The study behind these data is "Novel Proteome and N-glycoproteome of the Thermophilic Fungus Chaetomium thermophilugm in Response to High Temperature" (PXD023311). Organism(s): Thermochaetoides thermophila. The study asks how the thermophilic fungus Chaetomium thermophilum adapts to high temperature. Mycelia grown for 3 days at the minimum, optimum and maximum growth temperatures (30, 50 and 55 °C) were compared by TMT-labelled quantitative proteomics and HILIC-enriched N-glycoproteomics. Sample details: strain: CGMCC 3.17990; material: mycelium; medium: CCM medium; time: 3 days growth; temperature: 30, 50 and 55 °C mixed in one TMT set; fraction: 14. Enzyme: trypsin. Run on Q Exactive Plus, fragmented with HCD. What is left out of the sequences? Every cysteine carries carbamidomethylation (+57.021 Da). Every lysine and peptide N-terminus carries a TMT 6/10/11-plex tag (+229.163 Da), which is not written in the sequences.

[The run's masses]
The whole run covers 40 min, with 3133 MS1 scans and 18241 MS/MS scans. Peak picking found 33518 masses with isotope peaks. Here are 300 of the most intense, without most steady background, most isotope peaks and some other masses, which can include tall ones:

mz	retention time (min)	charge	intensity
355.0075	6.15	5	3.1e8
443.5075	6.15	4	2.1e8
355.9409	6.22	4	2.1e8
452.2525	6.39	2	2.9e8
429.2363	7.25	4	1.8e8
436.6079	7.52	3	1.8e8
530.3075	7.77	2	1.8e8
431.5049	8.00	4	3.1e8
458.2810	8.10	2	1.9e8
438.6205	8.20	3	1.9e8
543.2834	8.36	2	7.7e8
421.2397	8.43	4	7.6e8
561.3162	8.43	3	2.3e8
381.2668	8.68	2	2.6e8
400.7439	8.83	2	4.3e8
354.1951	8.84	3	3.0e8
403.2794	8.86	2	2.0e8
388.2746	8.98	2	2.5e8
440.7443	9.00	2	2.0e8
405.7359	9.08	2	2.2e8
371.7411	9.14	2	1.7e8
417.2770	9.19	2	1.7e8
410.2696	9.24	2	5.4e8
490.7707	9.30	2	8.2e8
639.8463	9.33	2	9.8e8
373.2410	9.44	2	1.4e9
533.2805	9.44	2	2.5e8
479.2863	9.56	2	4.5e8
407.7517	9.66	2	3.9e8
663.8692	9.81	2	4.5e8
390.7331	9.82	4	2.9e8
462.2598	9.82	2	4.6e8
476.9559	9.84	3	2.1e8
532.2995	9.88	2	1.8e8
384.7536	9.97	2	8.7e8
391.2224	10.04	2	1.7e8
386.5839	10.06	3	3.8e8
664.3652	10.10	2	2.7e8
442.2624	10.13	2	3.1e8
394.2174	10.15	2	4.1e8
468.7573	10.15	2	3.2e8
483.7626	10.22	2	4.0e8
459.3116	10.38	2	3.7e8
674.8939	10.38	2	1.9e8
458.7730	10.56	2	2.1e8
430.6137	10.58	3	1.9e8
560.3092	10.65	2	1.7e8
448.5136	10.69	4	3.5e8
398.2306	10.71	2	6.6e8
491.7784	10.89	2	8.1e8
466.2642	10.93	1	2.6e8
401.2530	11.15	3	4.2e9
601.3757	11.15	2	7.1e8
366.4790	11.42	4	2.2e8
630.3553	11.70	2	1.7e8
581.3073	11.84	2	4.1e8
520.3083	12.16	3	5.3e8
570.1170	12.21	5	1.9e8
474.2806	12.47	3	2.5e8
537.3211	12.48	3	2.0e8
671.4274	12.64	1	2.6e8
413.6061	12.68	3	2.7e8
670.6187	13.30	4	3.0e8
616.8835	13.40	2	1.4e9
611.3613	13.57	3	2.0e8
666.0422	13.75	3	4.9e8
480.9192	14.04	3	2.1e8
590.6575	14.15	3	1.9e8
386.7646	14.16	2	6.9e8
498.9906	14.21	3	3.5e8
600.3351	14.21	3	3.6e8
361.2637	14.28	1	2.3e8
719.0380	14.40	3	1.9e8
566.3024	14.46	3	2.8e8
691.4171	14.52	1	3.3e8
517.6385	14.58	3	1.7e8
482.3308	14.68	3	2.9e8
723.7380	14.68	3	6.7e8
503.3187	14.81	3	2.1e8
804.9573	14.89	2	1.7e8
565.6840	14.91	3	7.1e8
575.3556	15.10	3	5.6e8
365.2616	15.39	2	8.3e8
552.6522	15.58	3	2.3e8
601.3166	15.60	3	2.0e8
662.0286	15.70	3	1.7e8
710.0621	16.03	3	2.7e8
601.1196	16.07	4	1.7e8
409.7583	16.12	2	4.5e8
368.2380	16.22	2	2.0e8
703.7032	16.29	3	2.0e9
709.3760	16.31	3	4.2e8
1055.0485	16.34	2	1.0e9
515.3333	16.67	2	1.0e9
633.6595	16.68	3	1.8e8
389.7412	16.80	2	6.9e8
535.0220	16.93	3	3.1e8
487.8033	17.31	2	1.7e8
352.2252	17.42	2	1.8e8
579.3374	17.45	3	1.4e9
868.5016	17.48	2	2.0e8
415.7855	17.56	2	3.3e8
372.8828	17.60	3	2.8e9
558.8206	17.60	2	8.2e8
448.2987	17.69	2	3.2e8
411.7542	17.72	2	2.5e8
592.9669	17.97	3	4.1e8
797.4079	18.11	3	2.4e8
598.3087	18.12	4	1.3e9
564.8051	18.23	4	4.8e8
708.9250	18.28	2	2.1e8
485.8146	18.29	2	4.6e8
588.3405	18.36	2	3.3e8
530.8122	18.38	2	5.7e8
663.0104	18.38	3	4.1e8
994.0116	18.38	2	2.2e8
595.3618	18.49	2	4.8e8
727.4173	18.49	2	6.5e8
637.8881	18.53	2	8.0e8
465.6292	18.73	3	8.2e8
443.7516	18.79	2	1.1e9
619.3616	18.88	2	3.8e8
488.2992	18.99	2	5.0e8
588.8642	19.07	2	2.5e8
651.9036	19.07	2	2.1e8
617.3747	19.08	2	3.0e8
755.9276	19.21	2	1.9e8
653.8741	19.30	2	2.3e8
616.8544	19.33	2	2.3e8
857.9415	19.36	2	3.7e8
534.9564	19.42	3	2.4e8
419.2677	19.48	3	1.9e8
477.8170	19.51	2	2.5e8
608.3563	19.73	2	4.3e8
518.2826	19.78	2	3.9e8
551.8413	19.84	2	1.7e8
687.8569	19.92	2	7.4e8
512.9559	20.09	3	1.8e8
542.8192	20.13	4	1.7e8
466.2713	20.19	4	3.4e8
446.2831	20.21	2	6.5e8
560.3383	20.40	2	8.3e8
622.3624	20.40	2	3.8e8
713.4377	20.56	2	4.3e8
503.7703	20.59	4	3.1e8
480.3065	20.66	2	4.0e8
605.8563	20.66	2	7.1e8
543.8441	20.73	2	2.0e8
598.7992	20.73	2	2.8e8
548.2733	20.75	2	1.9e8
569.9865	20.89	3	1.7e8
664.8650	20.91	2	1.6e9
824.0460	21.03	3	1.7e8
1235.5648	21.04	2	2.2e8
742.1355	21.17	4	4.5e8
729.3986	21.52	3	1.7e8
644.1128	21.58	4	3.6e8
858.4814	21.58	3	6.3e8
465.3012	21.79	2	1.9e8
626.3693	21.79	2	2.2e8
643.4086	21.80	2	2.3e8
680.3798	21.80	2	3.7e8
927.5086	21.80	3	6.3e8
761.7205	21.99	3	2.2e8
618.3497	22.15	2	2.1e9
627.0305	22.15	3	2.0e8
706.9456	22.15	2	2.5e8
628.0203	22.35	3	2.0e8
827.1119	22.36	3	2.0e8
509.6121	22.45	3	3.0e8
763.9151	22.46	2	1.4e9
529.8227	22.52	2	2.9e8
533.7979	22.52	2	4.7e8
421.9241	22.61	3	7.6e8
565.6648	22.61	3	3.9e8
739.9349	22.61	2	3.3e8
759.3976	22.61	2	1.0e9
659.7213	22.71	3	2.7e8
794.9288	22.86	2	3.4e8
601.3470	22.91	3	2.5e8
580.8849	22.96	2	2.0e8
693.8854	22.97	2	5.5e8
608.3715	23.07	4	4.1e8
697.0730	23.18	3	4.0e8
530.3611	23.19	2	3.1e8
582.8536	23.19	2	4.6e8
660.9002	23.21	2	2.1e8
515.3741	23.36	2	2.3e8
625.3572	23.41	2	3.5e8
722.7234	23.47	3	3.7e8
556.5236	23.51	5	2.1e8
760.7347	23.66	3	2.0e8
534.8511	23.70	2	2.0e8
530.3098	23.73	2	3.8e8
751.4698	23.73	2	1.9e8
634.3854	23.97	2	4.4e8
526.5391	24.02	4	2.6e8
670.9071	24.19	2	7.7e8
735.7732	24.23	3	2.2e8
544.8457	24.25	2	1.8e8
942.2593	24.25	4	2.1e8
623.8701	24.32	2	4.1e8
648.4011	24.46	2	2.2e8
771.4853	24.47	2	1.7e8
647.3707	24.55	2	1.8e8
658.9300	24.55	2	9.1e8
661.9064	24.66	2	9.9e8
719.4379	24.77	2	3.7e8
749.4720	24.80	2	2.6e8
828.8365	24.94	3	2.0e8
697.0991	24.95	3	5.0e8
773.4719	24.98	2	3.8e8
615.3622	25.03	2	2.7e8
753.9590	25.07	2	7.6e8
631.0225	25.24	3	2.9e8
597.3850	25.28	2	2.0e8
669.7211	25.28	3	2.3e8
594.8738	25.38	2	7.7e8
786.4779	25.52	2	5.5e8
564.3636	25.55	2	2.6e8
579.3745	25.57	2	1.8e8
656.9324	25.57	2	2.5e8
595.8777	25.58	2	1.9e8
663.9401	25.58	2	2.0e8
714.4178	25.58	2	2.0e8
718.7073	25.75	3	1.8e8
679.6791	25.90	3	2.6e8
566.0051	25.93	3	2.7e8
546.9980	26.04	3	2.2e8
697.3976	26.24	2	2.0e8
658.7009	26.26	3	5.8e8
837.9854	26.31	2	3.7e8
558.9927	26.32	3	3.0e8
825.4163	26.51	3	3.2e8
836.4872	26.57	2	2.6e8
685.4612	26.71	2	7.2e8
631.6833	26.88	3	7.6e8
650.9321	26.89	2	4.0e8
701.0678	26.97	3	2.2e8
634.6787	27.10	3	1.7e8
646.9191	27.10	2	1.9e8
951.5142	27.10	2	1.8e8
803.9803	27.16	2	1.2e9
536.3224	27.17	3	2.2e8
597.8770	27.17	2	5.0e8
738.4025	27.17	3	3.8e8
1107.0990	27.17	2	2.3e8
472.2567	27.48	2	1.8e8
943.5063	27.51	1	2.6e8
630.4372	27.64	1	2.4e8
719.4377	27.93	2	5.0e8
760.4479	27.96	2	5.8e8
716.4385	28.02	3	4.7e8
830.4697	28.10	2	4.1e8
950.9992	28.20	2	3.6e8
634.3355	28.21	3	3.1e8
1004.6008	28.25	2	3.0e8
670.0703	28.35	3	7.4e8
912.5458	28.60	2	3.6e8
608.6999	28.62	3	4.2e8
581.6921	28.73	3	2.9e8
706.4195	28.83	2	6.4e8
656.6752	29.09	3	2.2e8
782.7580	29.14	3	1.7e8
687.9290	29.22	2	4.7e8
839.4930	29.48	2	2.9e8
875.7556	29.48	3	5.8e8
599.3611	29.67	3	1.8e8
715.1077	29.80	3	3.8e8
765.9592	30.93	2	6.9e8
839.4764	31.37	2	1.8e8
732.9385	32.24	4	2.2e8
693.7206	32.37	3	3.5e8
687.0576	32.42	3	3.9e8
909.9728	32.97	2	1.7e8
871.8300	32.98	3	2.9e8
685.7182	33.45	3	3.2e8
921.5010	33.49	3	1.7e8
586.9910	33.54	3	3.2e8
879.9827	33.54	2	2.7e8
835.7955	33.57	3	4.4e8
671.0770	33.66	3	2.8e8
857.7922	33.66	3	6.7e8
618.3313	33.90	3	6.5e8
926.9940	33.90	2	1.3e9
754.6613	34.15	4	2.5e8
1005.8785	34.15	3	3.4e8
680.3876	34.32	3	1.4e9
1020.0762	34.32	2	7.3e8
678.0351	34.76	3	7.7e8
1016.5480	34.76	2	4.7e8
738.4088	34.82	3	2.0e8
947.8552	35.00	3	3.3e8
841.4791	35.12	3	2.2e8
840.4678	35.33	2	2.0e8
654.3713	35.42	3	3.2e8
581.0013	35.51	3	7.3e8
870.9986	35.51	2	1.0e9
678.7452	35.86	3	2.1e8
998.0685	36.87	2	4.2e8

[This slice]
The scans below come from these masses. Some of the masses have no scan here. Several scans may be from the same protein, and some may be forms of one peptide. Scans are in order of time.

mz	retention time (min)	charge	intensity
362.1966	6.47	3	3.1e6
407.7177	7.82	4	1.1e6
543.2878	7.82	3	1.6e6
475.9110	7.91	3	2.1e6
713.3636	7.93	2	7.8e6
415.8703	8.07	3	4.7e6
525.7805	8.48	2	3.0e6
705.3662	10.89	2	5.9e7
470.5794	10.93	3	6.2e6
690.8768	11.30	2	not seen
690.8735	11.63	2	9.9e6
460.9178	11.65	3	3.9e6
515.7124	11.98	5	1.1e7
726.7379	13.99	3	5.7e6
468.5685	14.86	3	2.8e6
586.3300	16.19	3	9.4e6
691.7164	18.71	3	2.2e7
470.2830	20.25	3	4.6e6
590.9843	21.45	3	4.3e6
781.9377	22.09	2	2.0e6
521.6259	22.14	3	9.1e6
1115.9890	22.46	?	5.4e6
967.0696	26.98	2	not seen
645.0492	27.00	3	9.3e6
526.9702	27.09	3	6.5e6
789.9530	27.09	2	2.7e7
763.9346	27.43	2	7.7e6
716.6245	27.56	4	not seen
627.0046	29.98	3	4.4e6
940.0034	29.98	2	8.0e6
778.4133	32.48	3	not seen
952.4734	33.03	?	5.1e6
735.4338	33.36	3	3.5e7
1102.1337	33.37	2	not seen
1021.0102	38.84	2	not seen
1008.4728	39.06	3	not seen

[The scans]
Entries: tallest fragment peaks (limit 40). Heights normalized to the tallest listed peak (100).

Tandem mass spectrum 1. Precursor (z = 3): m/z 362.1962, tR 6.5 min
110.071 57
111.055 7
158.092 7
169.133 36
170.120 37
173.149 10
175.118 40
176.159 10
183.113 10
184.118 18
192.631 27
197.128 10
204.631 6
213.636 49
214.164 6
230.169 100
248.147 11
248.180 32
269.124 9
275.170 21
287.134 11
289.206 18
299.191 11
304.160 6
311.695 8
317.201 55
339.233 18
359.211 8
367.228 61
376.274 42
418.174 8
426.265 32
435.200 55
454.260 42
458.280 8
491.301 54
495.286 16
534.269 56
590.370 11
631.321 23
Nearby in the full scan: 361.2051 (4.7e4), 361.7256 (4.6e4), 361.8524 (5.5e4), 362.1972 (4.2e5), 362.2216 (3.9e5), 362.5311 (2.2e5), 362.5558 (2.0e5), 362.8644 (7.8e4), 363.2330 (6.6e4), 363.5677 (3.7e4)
Assignment: SHPVMER
Estimated confidence: 98%
Assigned peaks:
- 175.118: y1 +R
- 304.160: y2 +E
- 435.200: y3 +M
- 534.269: y4 +V
- 631.321: y5 +P
- 317.201: b1 +S
- 454.260: b2 +H
- 158.092: y1-NH3
- 287.134: y2-NH3
- 418.174: y3-NH3
- 289.206: a1
- 426.265: a2
- 110.071: imm. H
- 230.169: cleaved tag

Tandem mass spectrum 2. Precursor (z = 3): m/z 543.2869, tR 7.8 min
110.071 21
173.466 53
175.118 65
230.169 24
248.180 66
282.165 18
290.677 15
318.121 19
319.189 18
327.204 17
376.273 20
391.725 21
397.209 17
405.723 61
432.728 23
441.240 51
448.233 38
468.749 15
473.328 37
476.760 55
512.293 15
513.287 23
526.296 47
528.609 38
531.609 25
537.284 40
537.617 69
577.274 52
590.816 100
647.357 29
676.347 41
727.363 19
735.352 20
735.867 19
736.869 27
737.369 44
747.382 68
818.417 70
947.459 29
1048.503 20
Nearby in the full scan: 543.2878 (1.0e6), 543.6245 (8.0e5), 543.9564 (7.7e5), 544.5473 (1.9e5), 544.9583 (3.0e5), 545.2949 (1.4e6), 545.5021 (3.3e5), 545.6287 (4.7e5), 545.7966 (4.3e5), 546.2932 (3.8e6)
Assignment: RGHTEAAVELCR
Estimated confidence: 99%
Assigned peaks:
- 175.118: y1 +R
- 448.233: y3 +LC
- 577.274: y4 +E
- 676.347: y5 +V
- 747.382: y6 +A
- 818.417: y7 +A
- 947.459: y8 +E
- 1048.503: y9 +T
- 290.677: b3 2+ +RGH
- 405.723: b5 2+ +TE
- 441.240: b6 2+ +A
- 476.760: b7 2+ +A
- 526.296: b8 2+ +V
- 590.816: b9 2+ +E
- 647.357: b10 2+ +L
- 727.363: b11 2+ +C
- 318.121: y2-NH3
- 282.165: b3-NH3 2+
- 397.209: b5-NH3 2+
- 432.728: b6-NH3 2+
- 537.284: prec-H2O 3+
- 537.617: prec-NH3 3+
- 110.071: imm. H
- 230.169: cleaved tag

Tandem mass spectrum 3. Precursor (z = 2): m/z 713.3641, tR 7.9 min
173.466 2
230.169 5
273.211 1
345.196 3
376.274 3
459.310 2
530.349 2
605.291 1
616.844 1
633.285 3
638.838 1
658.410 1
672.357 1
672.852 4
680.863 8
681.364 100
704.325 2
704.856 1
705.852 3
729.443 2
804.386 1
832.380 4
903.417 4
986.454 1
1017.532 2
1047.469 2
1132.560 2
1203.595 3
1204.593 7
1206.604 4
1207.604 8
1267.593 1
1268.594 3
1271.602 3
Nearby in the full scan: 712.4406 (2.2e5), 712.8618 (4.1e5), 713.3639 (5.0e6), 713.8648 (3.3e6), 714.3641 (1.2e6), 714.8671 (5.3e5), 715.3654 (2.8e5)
Assignment: DCQAQAM[Oxidation]K
Estimated confidence: 90%
Assigned peaks:
- 376.274: y1 +K
- 345.196: b1 +D
- 633.285: b3 +CQ
- 704.325: b4 +A
- 832.380: b5 +Q
- 903.417: b6 +A
- 459.310: y2-CH4SO
- 530.349: y3-CH4SO
- 658.410: y4-CH4SO
- 729.443: y5-CH4SO
- 1017.532: y7-CH4SO
- 986.454: b7-CH4SO
- 605.291: a3
- 804.386: a5
- 681.364: prec-CH4SO 2+
- 704.856: prec-NH3 2+
- 230.169: cleaved tag

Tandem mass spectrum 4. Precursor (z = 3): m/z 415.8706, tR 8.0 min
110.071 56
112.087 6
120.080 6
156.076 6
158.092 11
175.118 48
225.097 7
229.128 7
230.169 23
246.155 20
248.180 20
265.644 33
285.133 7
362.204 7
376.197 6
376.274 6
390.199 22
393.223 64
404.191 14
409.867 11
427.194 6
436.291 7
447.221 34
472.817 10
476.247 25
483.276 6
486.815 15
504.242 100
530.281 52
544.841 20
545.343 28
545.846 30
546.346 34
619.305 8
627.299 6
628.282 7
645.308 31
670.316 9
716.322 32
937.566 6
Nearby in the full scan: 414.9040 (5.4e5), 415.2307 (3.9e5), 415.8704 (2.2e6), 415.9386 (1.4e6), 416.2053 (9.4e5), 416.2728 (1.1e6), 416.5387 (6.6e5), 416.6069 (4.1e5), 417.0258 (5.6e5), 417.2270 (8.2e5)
Assignment: CGGPN[Deamidated]HFAR
Estimated confidence: 99%
Assigned peaks:
- 175.118: y1 +R
- 246.155: y2 +A
- 393.223: y3 +F
- 530.281: y4 +H
- 265.644: y4 2+
- 645.308: y5 +N[Deamidated]
- 390.199: b1 +C
- 447.221: b2 +G
- 504.242: b3 +G
- 716.322: b5 +PN[Deamidated]
- 427.194: b6 2+ +H
- 158.092: y1-NH3
- 229.128: y2-NH3
- 376.197: y3-NH3
- 628.282: y5-NH3
- 362.204: a1
- 476.247: a3
- 409.867: prec-H2O 3+
- 285.133: int HF
- 110.071: imm. H
- 112.087: imm. R-NH3
- 120.080: imm. F
- 230.169: cleaved tag

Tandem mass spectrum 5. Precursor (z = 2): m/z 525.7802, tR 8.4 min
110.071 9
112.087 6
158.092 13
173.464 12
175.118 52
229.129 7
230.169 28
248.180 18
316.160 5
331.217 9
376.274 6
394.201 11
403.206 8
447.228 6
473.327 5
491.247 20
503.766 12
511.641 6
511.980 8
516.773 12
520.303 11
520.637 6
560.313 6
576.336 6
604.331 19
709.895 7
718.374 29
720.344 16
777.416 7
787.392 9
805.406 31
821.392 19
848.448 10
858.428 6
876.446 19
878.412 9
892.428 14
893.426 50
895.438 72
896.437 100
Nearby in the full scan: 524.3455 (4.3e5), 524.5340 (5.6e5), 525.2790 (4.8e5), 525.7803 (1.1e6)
Assignment: TCLNSAR
Estimated confidence: 99%
Assigned peaks:
- 175.118: y1 +R
- 447.228: y4 +NSA
- 560.313: y5 +L
- 720.344: y6 +C
- 331.217: b1 +T
- 491.247: b2 +C
- 604.331: b3 +L
- 718.374: b4 +N
- 805.406: b5 +S
- 876.446: b6 +A
- 158.092: y1-NH3
- 229.129: y2-NH3
- 316.160: y3-NH3
- 787.392: b5-H2O
- 858.428: b6-H2O
- 576.336: a3
- 777.416: a5
- 848.448: a6
- 516.773: prec-H2O 2+
- 112.087: imm. R-NH3
- 230.169: cleaved tag

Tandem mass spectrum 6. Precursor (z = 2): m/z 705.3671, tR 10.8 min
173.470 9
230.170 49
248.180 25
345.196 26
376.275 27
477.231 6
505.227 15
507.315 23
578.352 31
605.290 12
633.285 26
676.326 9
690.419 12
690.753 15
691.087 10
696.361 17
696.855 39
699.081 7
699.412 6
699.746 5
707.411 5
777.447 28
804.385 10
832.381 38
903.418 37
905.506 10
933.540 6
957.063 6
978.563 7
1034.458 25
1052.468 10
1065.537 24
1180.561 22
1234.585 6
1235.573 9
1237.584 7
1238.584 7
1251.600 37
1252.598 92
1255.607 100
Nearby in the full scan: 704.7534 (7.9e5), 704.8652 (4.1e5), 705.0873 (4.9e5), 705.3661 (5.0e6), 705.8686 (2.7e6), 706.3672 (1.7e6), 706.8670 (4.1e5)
Relative to scan 3, this peptide measures about 15.99 Da lighter. Recurring here: that scan's b1, b3, b5, b6 and y1.
Assignment: DCQAQAMK
Estimated confidence: 99%
Assigned peaks:
- 376.275: y1 +K
- 507.315: y2 +M
- 578.352: y3 +A
- 777.447: y5 +AQ
- 905.506: y6 +Q
- 1065.537: y7 +C
- 345.196: b1 +D
- 505.227: b2 +C
- 633.285: b3 +Q
- 832.381: b5 +AQ
- 903.418: b6 +A
- 1034.458: b7 +M
- 477.231: a2
- 605.290: a3
- 804.385: a5
- 696.361: prec-H2O 2+
- 696.855: prec-NH3 2+
- 230.170: cleaved tag

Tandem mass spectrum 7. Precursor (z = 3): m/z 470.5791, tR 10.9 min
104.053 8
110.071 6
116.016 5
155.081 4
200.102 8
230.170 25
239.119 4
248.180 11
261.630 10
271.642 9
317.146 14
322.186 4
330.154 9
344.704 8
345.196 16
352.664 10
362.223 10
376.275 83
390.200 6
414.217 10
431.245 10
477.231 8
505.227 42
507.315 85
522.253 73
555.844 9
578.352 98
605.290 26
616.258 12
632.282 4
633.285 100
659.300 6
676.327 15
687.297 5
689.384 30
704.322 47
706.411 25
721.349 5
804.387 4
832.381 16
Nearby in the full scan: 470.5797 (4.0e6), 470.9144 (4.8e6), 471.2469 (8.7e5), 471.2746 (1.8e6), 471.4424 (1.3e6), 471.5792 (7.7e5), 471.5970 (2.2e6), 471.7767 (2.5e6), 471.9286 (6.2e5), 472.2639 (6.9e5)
Same neutral mass as scan 6, at another charge and at about the same time. The peaks in common include that scan's b1, b2, b3, b5, y1, y2 and y3.
Assignment: DCQAQAMK
Estimated confidence: 99%
Assigned peaks:
- 376.275: y1 +K
- 507.315: y2 +M
- 578.352: y3 +A
- 706.411: y4 +Q
- 345.196: b1 +D
- 505.227: b2 +C
- 633.285: b3 +Q
- 704.322: b4 +A
- 832.381: b5 +Q
- 689.384: y4-NH3
- 616.258: b3-NH3
- 687.297: b4-NH3
- 477.231: a2
- 605.290: a3
- 676.327: a4
- 804.387: a5
- 200.102: int QA
- 104.053: imm. M
- 230.170: cleaved tag

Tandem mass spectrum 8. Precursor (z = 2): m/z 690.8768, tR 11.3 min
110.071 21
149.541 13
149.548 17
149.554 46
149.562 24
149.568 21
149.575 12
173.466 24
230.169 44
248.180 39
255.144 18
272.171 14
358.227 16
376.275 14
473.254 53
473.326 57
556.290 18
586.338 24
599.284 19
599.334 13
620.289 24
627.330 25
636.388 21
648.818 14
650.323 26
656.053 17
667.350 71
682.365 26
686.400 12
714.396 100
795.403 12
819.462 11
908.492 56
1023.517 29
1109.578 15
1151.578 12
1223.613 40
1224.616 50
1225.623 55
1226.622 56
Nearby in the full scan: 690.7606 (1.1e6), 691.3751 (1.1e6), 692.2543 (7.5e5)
Assignment: QDLQPPSNPR
Estimated confidence: 99%
Assigned peaks:
- 272.171: y2 +PR
- 667.350: y6
- 795.403: y7 +Q
- 1023.517: y9 +DL
- 358.227: b1 +Q
- 473.254: b2 +D
- 586.338: b3 +L
- 714.396: b4 +Q
- 908.492: b6 +PP
- 1109.578: b8 +SN
- 255.144: y2-NH3
- 650.323: y6-NH3
- 686.400: a4
- 682.365: prec-NH3 2+
- 230.169: cleaved tag

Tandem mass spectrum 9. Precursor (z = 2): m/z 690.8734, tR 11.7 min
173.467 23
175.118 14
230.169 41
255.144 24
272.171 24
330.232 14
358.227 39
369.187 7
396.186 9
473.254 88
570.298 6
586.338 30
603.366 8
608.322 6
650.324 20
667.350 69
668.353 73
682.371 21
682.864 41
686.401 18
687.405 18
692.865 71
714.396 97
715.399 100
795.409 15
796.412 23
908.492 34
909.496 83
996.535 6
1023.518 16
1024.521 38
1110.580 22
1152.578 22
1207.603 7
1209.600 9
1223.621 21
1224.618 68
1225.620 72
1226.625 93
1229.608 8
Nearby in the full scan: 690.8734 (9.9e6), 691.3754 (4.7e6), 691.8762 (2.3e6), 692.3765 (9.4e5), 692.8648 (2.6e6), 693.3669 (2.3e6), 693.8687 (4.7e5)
Same precursor as scan 8 and at about the same time. Recurring here: that scan's b1, b2, b3, b4, y2, y6, y7 and y9.
Assignment: QDLQPPSNPR
Estimated confidence: 98%
Assigned peaks:
- 175.118: y1 +R
- 272.171: y2 +P
- 570.298: y5 +PSN
- 667.350: y6 +P
- 795.409: y7 +Q
- 1023.518: y9 +DL
- 358.227: b1 +Q
- 473.254: b2 +D
- 586.338: b3 +L
- 714.396: b4 +Q
- 255.144: y2-NH3
- 369.187: y3-NH3
- 650.324: y6-NH3
- 330.232: a1
- 686.401: a4
- 396.186: int PPSN
- 230.169: cleaved tag

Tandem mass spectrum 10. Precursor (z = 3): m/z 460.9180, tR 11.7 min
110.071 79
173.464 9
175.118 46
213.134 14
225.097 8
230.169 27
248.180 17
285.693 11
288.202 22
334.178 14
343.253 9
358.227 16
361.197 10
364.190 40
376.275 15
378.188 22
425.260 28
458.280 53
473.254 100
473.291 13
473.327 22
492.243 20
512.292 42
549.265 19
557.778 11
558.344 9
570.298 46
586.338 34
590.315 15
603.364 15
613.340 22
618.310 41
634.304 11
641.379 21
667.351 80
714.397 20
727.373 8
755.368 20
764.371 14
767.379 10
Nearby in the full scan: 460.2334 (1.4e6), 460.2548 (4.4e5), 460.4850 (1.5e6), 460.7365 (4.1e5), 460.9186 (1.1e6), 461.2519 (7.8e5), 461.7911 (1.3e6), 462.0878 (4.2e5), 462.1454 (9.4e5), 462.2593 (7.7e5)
Same neutral mass as scan 9, in a different charge state and at about the same time. Shared peaks include that scan's b1, b2, b3, b4, y1, y5 and y6.
Assignment: QDLQPPSNPR
Estimated confidence: 99%
Assigned peaks:
- 175.118: y1 +R
- 570.298: y5
- 667.351: y6 +P
- 334.178: y6 2+
- 358.227: b1 +Q
- 473.254: b2 +D
- 586.338: b3 +L
- 714.397: b4 +Q
- 558.344: a3
- 230.169: cleaved tag
Likely interfering peptide: LDCHIDNQTSHLR, 4+, precursor 460.23. Ions: y2 288.202, y3 425.260, b2 458.280, y4 512.292, y5 613.340, b3 618.310, b4 755.368

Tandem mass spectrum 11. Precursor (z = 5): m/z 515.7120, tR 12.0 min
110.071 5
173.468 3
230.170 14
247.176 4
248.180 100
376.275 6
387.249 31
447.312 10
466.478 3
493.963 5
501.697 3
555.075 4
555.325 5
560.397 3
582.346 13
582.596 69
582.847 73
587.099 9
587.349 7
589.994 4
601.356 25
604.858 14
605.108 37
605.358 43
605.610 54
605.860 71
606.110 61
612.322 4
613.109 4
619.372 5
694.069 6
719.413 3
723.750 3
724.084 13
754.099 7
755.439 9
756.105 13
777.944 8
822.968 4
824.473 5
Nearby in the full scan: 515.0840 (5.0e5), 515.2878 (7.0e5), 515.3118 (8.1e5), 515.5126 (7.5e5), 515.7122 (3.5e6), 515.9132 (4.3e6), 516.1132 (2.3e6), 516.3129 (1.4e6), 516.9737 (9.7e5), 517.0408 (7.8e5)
Assignment: not identified

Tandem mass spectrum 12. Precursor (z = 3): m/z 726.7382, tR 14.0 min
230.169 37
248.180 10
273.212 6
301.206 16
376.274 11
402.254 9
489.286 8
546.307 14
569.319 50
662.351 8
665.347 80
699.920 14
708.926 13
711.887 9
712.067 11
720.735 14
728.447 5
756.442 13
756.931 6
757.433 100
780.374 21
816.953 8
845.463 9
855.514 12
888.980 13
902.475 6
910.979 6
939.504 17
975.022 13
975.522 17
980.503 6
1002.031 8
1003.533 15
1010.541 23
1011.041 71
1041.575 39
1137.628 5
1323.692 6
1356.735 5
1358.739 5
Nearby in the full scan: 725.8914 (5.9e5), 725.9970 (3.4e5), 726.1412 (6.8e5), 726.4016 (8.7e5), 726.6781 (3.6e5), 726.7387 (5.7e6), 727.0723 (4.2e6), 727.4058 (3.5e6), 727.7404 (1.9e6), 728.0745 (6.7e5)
Assignment: ATSGPIVADKN[Deamidated]CEK
Estimated confidence: 99%
Assigned peaks:
- 376.274: y1 +K
- 665.347: y3 +CE
- 780.374: y4 +N[Deamidated]
- 1137.628: y5 +K
- 569.319: y5 2+
- 1323.692: y7 +AD
- 662.351: y7 2+
- 711.887: y8 2+ +V
- 816.953: y10 2+ +PI
- 845.463: y11 2+ +G
- 888.980: y12 2+ +S
- 939.504: y13 2+ +T
- 301.206: b1 +A
- 402.254: b2 +T
- 489.286: b3 +S
- 546.307: b4 +G
- 756.442: b6 +PI
- 855.514: b7 +V
- 1041.575: b9 +AD
- 699.920: b10 2+ +K
- 757.433: b11 2+ +N[Deamidated]
- 273.212: a1
- 728.447: a6
- 720.735: prec-H2O 3+
- 230.169: cleaved tag

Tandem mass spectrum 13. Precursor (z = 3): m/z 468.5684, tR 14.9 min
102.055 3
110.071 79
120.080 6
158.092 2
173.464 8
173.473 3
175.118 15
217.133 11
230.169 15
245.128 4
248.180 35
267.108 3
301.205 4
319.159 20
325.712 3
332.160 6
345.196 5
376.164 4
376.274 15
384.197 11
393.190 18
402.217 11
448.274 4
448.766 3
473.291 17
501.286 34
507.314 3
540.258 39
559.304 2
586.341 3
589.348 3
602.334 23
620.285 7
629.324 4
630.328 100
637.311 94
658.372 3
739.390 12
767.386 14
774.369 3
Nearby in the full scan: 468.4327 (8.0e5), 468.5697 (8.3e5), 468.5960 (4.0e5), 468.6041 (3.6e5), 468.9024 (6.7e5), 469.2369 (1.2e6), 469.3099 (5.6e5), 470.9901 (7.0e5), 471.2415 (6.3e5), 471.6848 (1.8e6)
Assignment: DGVEHPFSMR
Estimated confidence: 99%
Assigned peaks:
- 175.118: y1 +R
- 393.190: y3 +SM
- 540.258: y4 +F
- 637.311: y5 +P
- 319.159: y5 2+
- 774.369: y6 +H
- 345.196: b1 +D
- 402.217: b2 +G
- 501.286: b3 +V
- 630.328: b4 +E
- 767.386: b5 +H
- 384.197: b5 2+
- 158.092: y1-NH3
- 376.164: y3-NH3
- 620.285: y5-NH3
- 473.291: a3
- 602.334: a4
- 739.390: a5
- 217.133: int PF-CO
- 245.128: int PF
- 267.108: int EH
- 332.160: int PFS
- 102.055: imm. E
- 110.071: imm. H
- 120.080: imm. F
- 230.169: cleaved tag

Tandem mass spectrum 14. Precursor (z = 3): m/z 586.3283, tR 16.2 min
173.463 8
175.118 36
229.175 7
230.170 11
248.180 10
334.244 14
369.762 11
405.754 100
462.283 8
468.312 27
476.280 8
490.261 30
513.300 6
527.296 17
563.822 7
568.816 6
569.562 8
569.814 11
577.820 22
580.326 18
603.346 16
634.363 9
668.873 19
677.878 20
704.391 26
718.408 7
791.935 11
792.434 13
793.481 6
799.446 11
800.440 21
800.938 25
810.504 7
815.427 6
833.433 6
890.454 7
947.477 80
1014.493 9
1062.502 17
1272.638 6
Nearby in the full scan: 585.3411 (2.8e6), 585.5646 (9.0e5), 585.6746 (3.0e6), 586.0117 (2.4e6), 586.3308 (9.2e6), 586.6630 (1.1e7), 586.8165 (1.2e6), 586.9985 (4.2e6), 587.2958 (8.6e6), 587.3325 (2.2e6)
Assignment: RVPLDGGETISVER
Estimated confidence: 99%
Assigned peaks:
- 175.118: y1 +R
- 490.261: y4 +SVE
- 603.346: y5 +I
- 704.391: y6 +T
- 833.433: y7 +E
- 890.454: y8 +G
- 947.477: y9 +G
- 1062.502: y10 +D
- 1272.638: y12 +PL
- 810.504: b5
- 405.754: b5 2+
- 527.296: b8 2+ +GGE
- 577.820: b9 2+ +T
- 634.363: b10 2+ +I
- 677.878: b11 2+ +S
- 791.935: b13 2+ +VE
- 815.427: y7-H2O
- 468.312: b2-NH3
- 793.481: b5-NH3
- 568.816: b9-H2O 2+
- 668.873: b11-H2O 2+
- 718.408: b12-H2O 2+
- 580.326: prec-H2O 3+
- 230.170: cleaved tag
- 792.434: b13 2+ iso1

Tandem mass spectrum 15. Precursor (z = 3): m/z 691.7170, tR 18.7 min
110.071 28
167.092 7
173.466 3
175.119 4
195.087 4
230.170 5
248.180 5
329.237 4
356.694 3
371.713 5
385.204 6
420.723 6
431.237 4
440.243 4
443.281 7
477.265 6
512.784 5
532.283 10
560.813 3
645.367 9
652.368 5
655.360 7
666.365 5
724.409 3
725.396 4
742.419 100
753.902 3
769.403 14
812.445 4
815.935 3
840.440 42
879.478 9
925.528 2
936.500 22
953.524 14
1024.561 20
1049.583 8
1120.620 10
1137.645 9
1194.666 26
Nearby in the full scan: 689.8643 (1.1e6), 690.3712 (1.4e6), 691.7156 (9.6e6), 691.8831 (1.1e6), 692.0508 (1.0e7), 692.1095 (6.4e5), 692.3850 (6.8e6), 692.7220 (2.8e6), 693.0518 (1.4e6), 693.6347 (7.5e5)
Assignment: VNPDGGAIALGHPLGATGAR
Estimated confidence: 99%
Assigned peaks:
- 175.119: y1 +R
- 532.283: y6
- 645.367: y7 +L
- 742.419: y8 +P
- 371.713: y8 2+
- 879.478: y9 +H
- 440.243: y9 2+
- 936.500: y10 +G
- 1049.583: y11 +L
- 1120.620: y12 +A
- 560.813: y12 2+
- 815.935: y18 2+
- 329.237: b1 +V
- 443.281: b2 +N
- 655.360: b4 +PD
- 769.403: b6 +GG
- 840.440: b7 +A
- 953.524: b8 +I
- 1024.561: b9 +A
- 1137.645: b10 +L
- 1194.666: b11 +G
- 666.365: b12 2+ +H
- 724.409: y8-H2O
- 725.396: y8-NH3
- 431.237: y9-H2O 2+
- 812.445: a7
- 925.528: a8
- 167.092: int GH-CO
- 195.087: int GH
- 110.071: imm. H
- 230.170: cleaved tag

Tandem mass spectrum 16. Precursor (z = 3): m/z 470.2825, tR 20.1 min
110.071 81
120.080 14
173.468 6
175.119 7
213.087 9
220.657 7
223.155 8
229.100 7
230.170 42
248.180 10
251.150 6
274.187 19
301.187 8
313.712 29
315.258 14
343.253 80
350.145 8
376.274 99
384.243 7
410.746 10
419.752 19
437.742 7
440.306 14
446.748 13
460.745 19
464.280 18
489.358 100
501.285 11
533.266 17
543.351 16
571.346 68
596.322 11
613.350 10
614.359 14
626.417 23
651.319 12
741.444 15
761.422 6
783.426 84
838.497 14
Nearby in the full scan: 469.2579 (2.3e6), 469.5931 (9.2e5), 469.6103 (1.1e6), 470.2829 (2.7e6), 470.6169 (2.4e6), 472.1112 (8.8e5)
Assignment: LPMPDHLK
Estimated confidence: 99%
Assigned peaks:
- 376.274: y1 +K
- 489.358: y2 +L
- 626.417: y3 +H
- 313.712: y3 2+
- 741.444: y4 +D
- 838.497: y5 +P
- 419.752: y5 2+
- 343.253: b1 +L
- 440.306: b2 +P
- 571.346: b3 +M
- 783.426: b5 +PD
- 460.745: b6 2+ +H
- 410.746: y5-H2O 2+
- 315.258: a1
- 543.351: a3
- 464.280: prec-H2O 3+
- 213.087: int PD
- 223.155: int HL-CO
- 229.100: int PM
- 251.150: int HL
- 350.145: int PDH
- 110.071: imm. H
- 230.170: cleaved tag

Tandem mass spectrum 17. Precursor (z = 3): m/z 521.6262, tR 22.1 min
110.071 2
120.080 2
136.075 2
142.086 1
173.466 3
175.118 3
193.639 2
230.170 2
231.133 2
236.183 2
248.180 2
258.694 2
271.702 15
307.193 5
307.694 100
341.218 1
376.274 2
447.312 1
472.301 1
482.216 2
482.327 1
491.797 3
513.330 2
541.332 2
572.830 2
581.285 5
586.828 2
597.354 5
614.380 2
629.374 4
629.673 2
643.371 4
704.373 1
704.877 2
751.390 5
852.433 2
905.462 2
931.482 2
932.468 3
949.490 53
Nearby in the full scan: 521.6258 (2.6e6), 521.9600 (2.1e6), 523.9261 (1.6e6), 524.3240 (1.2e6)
Assignment: RLDPTGIVCFR
Estimated confidence: 99%
Assigned peaks:
- 175.118: y1 +R
- 482.216: y3 +CF
- 581.285: y4 +V
- 751.390: y6 +GI
- 852.433: y7 +T
- 949.490: y8 +P
- 193.639: b1 2+ +R
- 614.380: b3 +LD
- 307.694: b3 2+
- 491.797: b7 2+
- 541.332: b8 2+ +V
- 931.482: y8-H2O
- 932.468: y8-NH3
- 482.327: b2-NH3
- 597.354: b3-NH3
- 120.080: imm. F
- 230.170: cleaved tag

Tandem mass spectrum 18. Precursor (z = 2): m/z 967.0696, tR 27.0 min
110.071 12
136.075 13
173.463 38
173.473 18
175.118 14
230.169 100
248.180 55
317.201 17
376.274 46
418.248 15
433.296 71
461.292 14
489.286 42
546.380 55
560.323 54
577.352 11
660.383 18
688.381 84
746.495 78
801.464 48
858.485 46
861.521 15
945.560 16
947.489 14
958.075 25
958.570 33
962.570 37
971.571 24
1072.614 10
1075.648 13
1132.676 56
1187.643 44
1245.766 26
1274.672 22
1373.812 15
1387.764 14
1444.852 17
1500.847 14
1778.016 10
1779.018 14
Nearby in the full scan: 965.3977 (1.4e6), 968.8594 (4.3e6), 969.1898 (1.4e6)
Assignment: STAAQLGLTDSIIGK
Estimated confidence: 99%
Assigned peaks:
- 376.274: y1 +K
- 433.296: y2 +G
- 546.380: y3 +I
- 746.495: y5 +SI
- 861.521: y6 +D
- 962.570: y7 +T
- 1075.648: y8 +L
- 1132.676: y9 +G
- 1245.766: y10 +L
- 1373.812: y11 +Q
- 1444.852: y12 +A
- 317.201: b1 +S
- 418.248: b2 +T
- 489.286: b3 +A
- 560.323: b4 +A
- 688.381: b5 +Q
- 801.464: b6 +L
- 858.485: b7 +G
- 971.571: b8 +L
- 1072.614: b9 +T
- 1187.643: b10 +D
- 1274.672: b11 +S
- 1387.764: b12 +I
- 1500.847: b13 +I
- 461.292: a3
- 660.383: a5
- 230.169: cleaved tag

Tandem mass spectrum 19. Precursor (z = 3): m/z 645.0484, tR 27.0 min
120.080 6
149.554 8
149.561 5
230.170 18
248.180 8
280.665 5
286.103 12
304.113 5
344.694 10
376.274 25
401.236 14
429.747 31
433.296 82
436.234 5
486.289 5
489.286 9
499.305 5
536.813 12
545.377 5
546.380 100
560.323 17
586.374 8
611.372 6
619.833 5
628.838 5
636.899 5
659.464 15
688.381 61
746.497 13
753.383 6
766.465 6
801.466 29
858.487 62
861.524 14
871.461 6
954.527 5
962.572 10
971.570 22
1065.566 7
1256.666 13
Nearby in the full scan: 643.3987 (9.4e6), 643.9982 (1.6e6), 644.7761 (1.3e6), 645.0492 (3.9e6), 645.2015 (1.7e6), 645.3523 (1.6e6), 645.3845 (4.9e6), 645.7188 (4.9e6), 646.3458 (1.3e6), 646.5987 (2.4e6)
The same neutral mass as scan 18, at another charge and at about the same time. Recurring here: that scan's b7, b8, y1, y2, y3, y5, y6 and y7.
Assignment: STAAQLGLTDSIIGK
Estimated confidence: 99%
Assigned peaks:
- 376.274: y1 +K
- 433.296: y2 +G
- 546.380: y3 +I
- 659.464: y4 +I
- 746.497: y5 +S
- 861.524: y6 +D
- 962.572: y7 +T
- 489.286: b3 +STA
- 560.323: b4 +A
- 688.381: b5 +Q
- 801.466: b6 +L
- 858.487: b7 +G
- 971.570: b8 +L
- 1256.666: b11-H2O
- 286.103: int TDS-H2O
- 304.113: int TDS
- 230.170: cleaved tag

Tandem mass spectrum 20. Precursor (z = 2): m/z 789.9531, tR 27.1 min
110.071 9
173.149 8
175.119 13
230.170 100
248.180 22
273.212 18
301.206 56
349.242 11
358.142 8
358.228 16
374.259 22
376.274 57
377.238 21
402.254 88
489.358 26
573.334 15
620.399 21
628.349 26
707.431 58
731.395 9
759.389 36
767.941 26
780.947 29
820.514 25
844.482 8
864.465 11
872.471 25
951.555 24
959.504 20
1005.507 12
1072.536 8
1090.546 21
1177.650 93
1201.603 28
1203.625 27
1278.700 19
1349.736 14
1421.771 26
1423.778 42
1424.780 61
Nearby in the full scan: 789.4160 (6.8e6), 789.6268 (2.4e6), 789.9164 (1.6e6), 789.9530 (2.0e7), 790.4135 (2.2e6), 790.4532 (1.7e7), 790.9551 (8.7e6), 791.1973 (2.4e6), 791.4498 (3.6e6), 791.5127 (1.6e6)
Assignment: ATPEMISMIK
Estimated confidence: 99%
Assigned peaks:
- 376.274: y1 +K
- 489.358: y2 +I
- 620.399: y3 +M
- 707.431: y4 +S
- 820.514: y5 +I
- 951.555: y6 +M
- 1177.650: y8 +PE
- 1278.700: y9 +T
- 301.206: b1 +A
- 402.254: b2 +T
- 628.349: b4 +PE
- 759.389: b5 +M
- 872.471: b6 +I
- 959.504: b7 +S
- 1090.546: b8 +M
- 1203.625: b9 +I
- 1072.536: b8-H2O
- 273.212: a1
- 374.259: a2
- 731.395: a5
- 844.482: a6
- 780.947: prec-H2O 2+
- 358.142: int PEM
- 230.170: cleaved tag

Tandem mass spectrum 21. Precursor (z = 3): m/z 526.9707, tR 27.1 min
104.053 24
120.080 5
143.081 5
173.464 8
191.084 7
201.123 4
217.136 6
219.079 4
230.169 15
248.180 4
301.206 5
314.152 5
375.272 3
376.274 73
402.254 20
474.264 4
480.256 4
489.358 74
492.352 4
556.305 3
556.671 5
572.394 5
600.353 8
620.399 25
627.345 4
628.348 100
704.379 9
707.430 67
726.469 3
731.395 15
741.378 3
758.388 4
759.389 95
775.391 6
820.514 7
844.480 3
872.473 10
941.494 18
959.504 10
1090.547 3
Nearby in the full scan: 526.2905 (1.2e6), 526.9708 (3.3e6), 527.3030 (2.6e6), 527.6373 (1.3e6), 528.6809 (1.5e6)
The same neutral mass as scan 20, in a different charge state and at about the same time. Recurring here: scan 20's b6, b7, b8, y1, y2, y3, y4 and y5.
Assignment: ATPEMISMIK
Estimated confidence: 99%
Assigned peaks:
- 376.274: y1 +K
- 489.358: y2 +I
- 620.399: y3 +M
- 707.430: y4 +S
- 820.514: y5 +I
- 301.206: b1 +A
- 402.254: b2 +T
- 628.348: b4 +PE
- 759.389: b5 +M
- 872.473: b6 +I
- 959.504: b7 +S
- 1090.547: b8 +M
- 741.378: b5-H2O
- 941.494: b7-H2O
- 600.353: a4
- 731.395: a5
- 844.480: a6
- 191.084: int SM-CO
- 201.123: int IS
- 219.079: int SM
- 104.053: imm. M
- 230.169: cleaved tag

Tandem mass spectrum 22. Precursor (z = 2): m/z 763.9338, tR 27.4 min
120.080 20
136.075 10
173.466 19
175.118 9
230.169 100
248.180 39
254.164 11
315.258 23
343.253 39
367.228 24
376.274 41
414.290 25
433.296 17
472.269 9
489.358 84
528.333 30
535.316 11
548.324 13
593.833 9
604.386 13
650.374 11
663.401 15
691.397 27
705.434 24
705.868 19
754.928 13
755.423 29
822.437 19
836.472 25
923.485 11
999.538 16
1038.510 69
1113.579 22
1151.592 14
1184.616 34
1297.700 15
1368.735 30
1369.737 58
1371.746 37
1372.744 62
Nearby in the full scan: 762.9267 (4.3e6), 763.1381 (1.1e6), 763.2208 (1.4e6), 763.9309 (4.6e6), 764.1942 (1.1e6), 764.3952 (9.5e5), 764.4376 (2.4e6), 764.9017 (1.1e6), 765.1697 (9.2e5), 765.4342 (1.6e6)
Assignment: LANYMTDLK
Estimated confidence: 99%
Assigned peaks:
- 376.274: y1 +K
- 489.358: y2 +L
- 604.386: y3 +D
- 705.434: y4 +T
- 836.472: y5 +M
- 999.538: y6 +Y
- 1113.579: y7 +N
- 1184.616: y8 +A
- 343.253: b1 +L
- 414.290: b2 +A
- 528.333: b3 +N
- 691.397: b4 +Y
- 822.437: b5 +M
- 923.485: b6 +T
- 1038.510: b7 +D
- 1151.592: b8 +L
- 315.258: a1
- 663.401: a4
- 754.928: prec-H2O 2+
- 755.423: prec-NH3 2+
- 136.075: imm. Y
- 230.169: cleaved tag

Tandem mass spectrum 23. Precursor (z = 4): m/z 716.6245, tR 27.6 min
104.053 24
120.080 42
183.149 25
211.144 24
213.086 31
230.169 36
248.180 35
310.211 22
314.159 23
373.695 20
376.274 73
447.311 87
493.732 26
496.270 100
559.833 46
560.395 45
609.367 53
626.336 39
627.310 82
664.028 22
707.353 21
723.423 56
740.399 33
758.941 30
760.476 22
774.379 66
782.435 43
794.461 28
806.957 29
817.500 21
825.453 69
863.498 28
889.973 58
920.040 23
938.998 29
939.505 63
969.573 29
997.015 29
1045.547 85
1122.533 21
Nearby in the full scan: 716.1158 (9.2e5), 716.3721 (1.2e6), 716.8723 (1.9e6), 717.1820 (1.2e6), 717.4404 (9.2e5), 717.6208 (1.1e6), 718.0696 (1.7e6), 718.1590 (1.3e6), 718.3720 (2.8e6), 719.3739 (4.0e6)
Assignment: EHMFPDVEGLKGPFTCLNSAR
Estimated confidence: 90%
Assigned peaks:
- 1122.533: y10
- 740.399: y11 2+ +K
- 825.453: y13 2+ +GL
- 889.973: y14 2+ +E
- 939.505: y15 2+ +V
- 997.015: y16 2+ +D
- 1045.547: y17 2+ +P
- 496.270: b2 +EH
- 627.310: b3 +M
- 314.159: b3 2+
- 774.379: b4 +F
- 493.732: b6 2+ +PD
- 213.086: int PD
- 104.053: imm. M
- 120.080: imm. F
- 230.169: cleaved tag

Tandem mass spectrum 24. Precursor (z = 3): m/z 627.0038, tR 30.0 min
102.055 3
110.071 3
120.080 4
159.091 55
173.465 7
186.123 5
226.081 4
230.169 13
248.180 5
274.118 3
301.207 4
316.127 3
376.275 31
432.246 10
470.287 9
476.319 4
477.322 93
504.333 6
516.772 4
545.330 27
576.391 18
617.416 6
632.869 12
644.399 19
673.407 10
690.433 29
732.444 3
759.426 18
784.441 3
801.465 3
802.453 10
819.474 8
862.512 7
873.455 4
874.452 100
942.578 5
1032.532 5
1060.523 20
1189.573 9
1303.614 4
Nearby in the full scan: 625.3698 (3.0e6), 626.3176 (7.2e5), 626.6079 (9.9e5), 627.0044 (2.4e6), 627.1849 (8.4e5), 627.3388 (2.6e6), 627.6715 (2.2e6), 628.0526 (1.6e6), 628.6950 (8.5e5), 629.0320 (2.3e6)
Assignment: AMLVDDWENVTK
Estimated confidence: 99%
Assigned peaks:
- 376.275: y1 +K
- 477.322: y2 +T
- 576.391: y3 +V
- 690.433: y4 +N
- 819.474: y5 +E
- 301.207: b1 +A
- 432.246: b2 +M
- 545.330: b3 +L
- 644.399: b4 +V
- 759.426: b5 +D
- 874.452: b6 +D
- 1060.523: b7 +W
- 1189.573: b8 +E
- 1303.614: b9 +N
- 673.407: y4-NH3
- 801.465: y5-H2O
- 802.453: y5-NH3
- 1032.532: a7
- 316.127: int WE
- 102.055: imm. E
- 159.091: imm. W
- 230.169: cleaved tag

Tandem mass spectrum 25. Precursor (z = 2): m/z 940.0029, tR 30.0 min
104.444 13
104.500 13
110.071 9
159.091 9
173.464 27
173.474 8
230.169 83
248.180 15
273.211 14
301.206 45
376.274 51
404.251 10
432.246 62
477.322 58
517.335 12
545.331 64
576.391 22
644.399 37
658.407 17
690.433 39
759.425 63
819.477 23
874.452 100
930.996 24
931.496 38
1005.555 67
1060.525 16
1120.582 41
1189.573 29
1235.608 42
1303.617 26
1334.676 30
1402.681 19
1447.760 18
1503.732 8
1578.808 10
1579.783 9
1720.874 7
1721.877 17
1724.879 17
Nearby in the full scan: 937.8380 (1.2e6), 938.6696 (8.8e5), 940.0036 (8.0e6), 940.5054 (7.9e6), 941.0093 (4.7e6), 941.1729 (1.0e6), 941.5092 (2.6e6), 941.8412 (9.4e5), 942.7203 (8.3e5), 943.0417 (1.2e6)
The same neutral mass as scan 24, at another charge and at about the same time. Recurring here: scan 24's b7, b8, b9, y1, y2, y3, y4 and y5.
Assignment: AMLVDDWENVTK
Estimated confidence: 99%
Assigned peaks:
- 376.274: y1 +K
- 477.322: y2 +T
- 576.391: y3 +V
- 690.433: y4 +N
- 819.477: y5 +E
- 1005.555: y6 +W
- 1120.582: y7 +D
- 1235.608: y8 +D
- 1334.676: y9 +V
- 1447.760: y10 +L
- 1578.808: y11 +M
- 301.206: b1 +A
- 432.246: b2 +M
- 545.331: b3 +L
- 644.399: b4 +V
- 759.425: b5 +D
- 874.452: b6 +D
- 1060.525: b7 +W
- 1189.573: b8 +E
- 1303.617: b9 +N
- 1402.681: b10 +V
- 1503.732: b11 +T
- 273.211: a1
- 404.251: a2
- 517.335: a3
- 930.996: prec-H2O 2+
- 931.496: prec-NH3 2+
- 159.091: imm. W
- 230.169: cleaved tag

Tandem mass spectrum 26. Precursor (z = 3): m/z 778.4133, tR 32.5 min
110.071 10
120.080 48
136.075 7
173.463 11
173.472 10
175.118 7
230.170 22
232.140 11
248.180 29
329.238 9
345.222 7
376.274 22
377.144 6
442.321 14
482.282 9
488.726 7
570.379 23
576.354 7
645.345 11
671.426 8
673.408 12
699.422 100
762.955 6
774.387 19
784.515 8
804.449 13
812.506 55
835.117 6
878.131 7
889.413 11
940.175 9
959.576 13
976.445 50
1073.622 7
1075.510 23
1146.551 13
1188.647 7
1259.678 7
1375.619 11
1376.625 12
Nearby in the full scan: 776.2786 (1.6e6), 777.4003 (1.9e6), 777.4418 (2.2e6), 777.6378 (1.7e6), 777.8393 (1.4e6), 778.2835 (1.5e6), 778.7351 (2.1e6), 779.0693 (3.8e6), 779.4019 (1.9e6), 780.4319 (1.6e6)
Assignment: VLQEIFGGNAVSDEYHIGR
Estimated confidence: 90%
Assigned peaks:
- 175.118: y1 +R
- 232.140: y2 +G
- 345.222: y3 +I
- 482.282: y4 +H
- 645.345: y5 +Y
- 774.387: y6 +E
- 889.413: y7 +D
- 976.445: y8 +S
- 488.726: y8 2+
- 1075.510: y9 +V
- 1146.551: y10 +A
- 329.238: b1 +V
- 442.321: b2 +L
- 570.379: b3 +Q
- 699.422: b4 +E
- 812.506: b5 +I
- 959.576: b6 +F
- 1073.622: b8 +GG
- 671.426: a4
- 784.515: a5
- 110.071: imm. H
- 120.080: imm. F
- 136.075: imm. Y
- 230.170: cleaved tag

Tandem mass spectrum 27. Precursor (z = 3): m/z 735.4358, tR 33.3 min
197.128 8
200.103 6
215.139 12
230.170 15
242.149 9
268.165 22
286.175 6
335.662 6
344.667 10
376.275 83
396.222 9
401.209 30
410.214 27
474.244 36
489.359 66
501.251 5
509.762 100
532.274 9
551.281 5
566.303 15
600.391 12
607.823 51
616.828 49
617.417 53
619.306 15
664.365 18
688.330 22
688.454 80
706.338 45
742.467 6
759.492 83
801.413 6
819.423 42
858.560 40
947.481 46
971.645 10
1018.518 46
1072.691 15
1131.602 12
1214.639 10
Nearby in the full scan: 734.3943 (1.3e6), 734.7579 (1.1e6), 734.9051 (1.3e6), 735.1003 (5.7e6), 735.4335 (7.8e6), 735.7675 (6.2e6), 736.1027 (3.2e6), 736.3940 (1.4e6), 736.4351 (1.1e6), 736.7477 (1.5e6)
Assignment: ACASSLQAITLVAAQIK as its M+1 isotope
Estimated confidence: 99%
Assigned peaks:
- 376.275: y1 +K
- 489.359: y2 +I
- 617.417: y3 +Q
- 688.454: y4 +A
- 759.492: y5 +A
- 858.560: y6 +V
- 971.645: y7 +L
- 1072.691: y8 +T
- 532.274: b3 +ACA
- 619.306: b4 +S
- 706.338: b5 +S
- 819.423: b6 +L
- 947.481: b7 +Q
- 1018.518: b8 +A
- 1131.602: b9 +I
- 600.391: y3-NH3
- 742.467: y5-NH3
- 688.330: b5-H2O
- 801.413: b6-H2O
- 1214.639: b10-H2O
- 197.128: int IT-H2O
- 200.103: int QA
- 215.139: int IT
- 242.149: int LQ
- 268.165: int AIT-H2O
- 286.175: int AIT
- 230.170: cleaved tag

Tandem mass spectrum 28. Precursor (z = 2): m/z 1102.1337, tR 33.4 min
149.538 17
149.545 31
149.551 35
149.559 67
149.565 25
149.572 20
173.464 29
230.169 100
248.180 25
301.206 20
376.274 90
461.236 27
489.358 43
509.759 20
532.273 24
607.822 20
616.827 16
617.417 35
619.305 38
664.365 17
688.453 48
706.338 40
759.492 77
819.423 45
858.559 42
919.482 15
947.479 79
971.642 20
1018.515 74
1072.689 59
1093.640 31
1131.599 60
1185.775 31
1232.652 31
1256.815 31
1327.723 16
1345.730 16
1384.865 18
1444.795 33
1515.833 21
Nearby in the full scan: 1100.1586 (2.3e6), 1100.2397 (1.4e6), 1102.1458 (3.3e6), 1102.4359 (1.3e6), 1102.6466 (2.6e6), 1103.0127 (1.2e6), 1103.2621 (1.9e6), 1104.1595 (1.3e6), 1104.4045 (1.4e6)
Assignment: ACASSLQAITLVAAQIK
Estimated confidence: 90%
Assigned peaks:
- 376.274: y1 +K
- 489.358: y2 +I
- 617.417: y3 +Q
- 688.453: y4 +A
- 759.492: y5 +A
- 858.559: y6 +V
- 971.642: y7 +L
- 1072.689: y8 +T
- 1185.775: y9 +I
- 1256.815: y10 +A
- 1384.865: y11 +Q
- 301.206: b1 +A
- 461.236: b2 +C
- 532.273: b3 +A
- 619.305: b4 +S
- 706.338: b5 +S
- 819.423: b6 +L
- 947.479: b7 +Q
- 1018.515: b8 +A
- 1131.599: b9 +I
- 1232.652: b10 +T
- 1345.730: b11 +L
- 1444.795: b12 +V
- 1515.833: b13 +A
- 1327.723: b11-H2O
- 919.482: a7
- 1093.640: prec-NH3 2+
- 230.169: cleaved tag

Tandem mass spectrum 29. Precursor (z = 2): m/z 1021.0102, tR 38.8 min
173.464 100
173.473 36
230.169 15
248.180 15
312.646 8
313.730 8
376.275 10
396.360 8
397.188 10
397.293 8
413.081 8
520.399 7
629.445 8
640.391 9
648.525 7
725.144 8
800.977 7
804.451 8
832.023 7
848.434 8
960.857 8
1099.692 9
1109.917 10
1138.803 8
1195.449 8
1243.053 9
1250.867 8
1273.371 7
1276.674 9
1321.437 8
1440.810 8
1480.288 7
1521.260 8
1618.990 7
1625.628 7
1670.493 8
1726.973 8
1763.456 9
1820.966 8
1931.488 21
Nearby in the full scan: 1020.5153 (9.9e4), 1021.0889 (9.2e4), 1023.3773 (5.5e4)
Assignment: none found

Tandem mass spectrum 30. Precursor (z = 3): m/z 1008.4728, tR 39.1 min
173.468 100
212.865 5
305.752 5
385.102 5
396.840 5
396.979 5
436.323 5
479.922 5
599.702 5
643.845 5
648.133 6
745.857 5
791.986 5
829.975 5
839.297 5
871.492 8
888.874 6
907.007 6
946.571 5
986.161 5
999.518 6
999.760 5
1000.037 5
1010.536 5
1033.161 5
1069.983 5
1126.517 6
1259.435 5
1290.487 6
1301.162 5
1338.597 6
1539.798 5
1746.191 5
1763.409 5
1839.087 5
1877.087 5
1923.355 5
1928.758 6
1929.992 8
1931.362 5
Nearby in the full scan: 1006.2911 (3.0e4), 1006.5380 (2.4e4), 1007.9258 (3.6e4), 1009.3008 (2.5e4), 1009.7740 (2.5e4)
Assignment: no peptide assigned

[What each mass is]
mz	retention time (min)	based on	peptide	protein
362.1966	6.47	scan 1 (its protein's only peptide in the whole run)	SHPVMER	5'-Nucleotidase C-terminal domain-containing protein (G0SG31) (rests on one peptide)
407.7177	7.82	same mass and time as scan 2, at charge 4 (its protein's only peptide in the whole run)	RGHTEAAVELCR	3,4-dihydroxy-2-butanone 4-phosphate synthase (G0S8Y7) (rests on one peptide)
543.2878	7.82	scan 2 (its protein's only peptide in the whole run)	RGHTEAAVELCR	3,4-dihydroxy-2-butanone 4-phosphate synthase (G0S8Y7) (rests on one peptide)
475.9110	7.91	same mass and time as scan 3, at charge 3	DCQAQAM[Oxidation]K	CCHC-type domain-containing protein (G0S9U5)
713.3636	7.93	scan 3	DCQAQAM[Oxidation]K	CCHC-type domain-containing protein (G0S9U5)
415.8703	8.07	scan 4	CGGPN[Deamidated]HFAR	CCHC-type domain-containing protein (G0S9U5)
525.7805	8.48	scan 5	TCLNSAR	glutaryl-CoA dehydrogenase (ETF) (G0S2B8)
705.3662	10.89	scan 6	DCQAQAMK	CCHC-type domain-containing protein (G0S9U5)
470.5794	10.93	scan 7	DCQAQAMK	CCHC-type domain-containing protein (G0S9U5)
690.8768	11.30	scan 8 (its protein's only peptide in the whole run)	QDLQPPSNPR	Putative ribosomal protein (G0SE45) (rests on one peptide)
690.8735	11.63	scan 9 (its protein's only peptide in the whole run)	QDLQPPSNPR	Putative ribosomal protein (G0SE45) (rests on one peptide)
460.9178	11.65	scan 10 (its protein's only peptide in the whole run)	QDLQPPSNPR	Putative ribosomal protein (G0SE45) (rests on one peptide)
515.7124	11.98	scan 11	unlabelled	-
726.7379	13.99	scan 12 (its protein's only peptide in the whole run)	ATSGPIVADKN[Deamidated]CEK	proteasome endopeptidase complex (G0SBS7) (rests on one peptide)
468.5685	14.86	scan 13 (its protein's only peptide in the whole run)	DGVEHPFSMR	CCR4-Not complex 3'-5'-exoribonuclease subunit Ccr4 (G0SH31) (rests on one peptide)
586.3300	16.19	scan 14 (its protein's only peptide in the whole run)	RVPLDGGETISVER	Choline kinase-like protein (G0S1N1) (rests on one peptide)
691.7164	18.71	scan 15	VNPDGGAIALGHPLGATGAR	acetyl-CoA C-acyltransferase (G0S994)
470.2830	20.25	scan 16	LPMPDHLK	Chromatin modification-related protein EAF3 (G0S244)
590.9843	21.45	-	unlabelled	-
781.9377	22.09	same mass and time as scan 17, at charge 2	RLDPTGIVCFR	60S ribosome subunit biogenesis protein NIP7 (G0S435)
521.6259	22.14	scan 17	RLDPTGIVCFR	60S ribosome subunit biogenesis protein NIP7 (G0S435)
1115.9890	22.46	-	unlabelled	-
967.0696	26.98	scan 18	STAAQLGLTDSIIGK	acetyl-CoA C-acyltransferase (G0S994)
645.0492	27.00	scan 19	STAAQLGLTDSIIGK	acetyl-CoA C-acyltransferase (G0S994)
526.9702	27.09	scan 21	ATPEMISMIK	glutaryl-CoA dehydrogenase (ETF) (G0S2B8)
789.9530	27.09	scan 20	ATPEMISMIK	glutaryl-CoA dehydrogenase (ETF) (G0S2B8)
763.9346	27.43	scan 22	LANYMTDLK	60S ribosome subunit biogenesis protein NIP7 (G0S435)
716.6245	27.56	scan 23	EHMFPDVEGLKGPFTCLNSAR	glutaryl-CoA dehydrogenase (ETF) (G0S2B8)
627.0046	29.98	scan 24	AMLVDDWENVTK	Chromatin modification-related protein EAF3 (G0S244)
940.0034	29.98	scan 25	AMLVDDWENVTK	Chromatin modification-related protein EAF3 (G0S244)
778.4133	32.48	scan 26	VLQEIFGGNAVSDEYHIGR	glutaryl-CoA dehydrogenase (ETF) (G0S2B8)
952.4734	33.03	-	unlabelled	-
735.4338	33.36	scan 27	ACASSLQAITLVAAQIK as its M+1 isotope	acetyl-CoA C-acyltransferase (G0S994)
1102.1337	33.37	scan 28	ACASSLQAITLVAAQIK	acetyl-CoA C-acyltransferase (G0S994)
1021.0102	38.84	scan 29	unlabelled	-
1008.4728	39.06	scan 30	unlabelled	-

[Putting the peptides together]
- Scans 3, 4, 6 and 7: 2 peptides of CCHC-type domain-containing protein (CTHT_0047210, G0S9U5, Chaetomium thermophilum). These scans cover residues 87-103 of its 156 residues.
- Scans 5, 20, 21, 23 and 26: 4 peptides of glutaryl-CoA dehydrogenase (ETF) (CTHT_0016680, G0S2B8, Chaetomium thermophilum). These scans cover residues 266-286, 355-364 and 377-395 of its 428 residues.
- Scans 15, 18, 19, 27 and 28: 3 peptides of acetyl-CoA C-acyltransferase (CTHT_0045020, G0S994, Chaetomium thermophilum). These scans cover residues 104-120, 283-297 and 364-383 of its 419 residues.
- Scans 16, 24 and 25: 2 peptides of Chromatin modification-related protein EAF3 (CTHT_0015930, G0S244, Chaetomium thermophilum). These scans cover residues 407-426 of its 579 residues.
- Scans 17 and 22: 2 peptides of 60S ribosome subunit biogenesis protein NIP7 (CTHT_0022410, G0S435, Chaetomium thermophilum). These scans cover residues 16-24 and 156-166 of its 184 residues.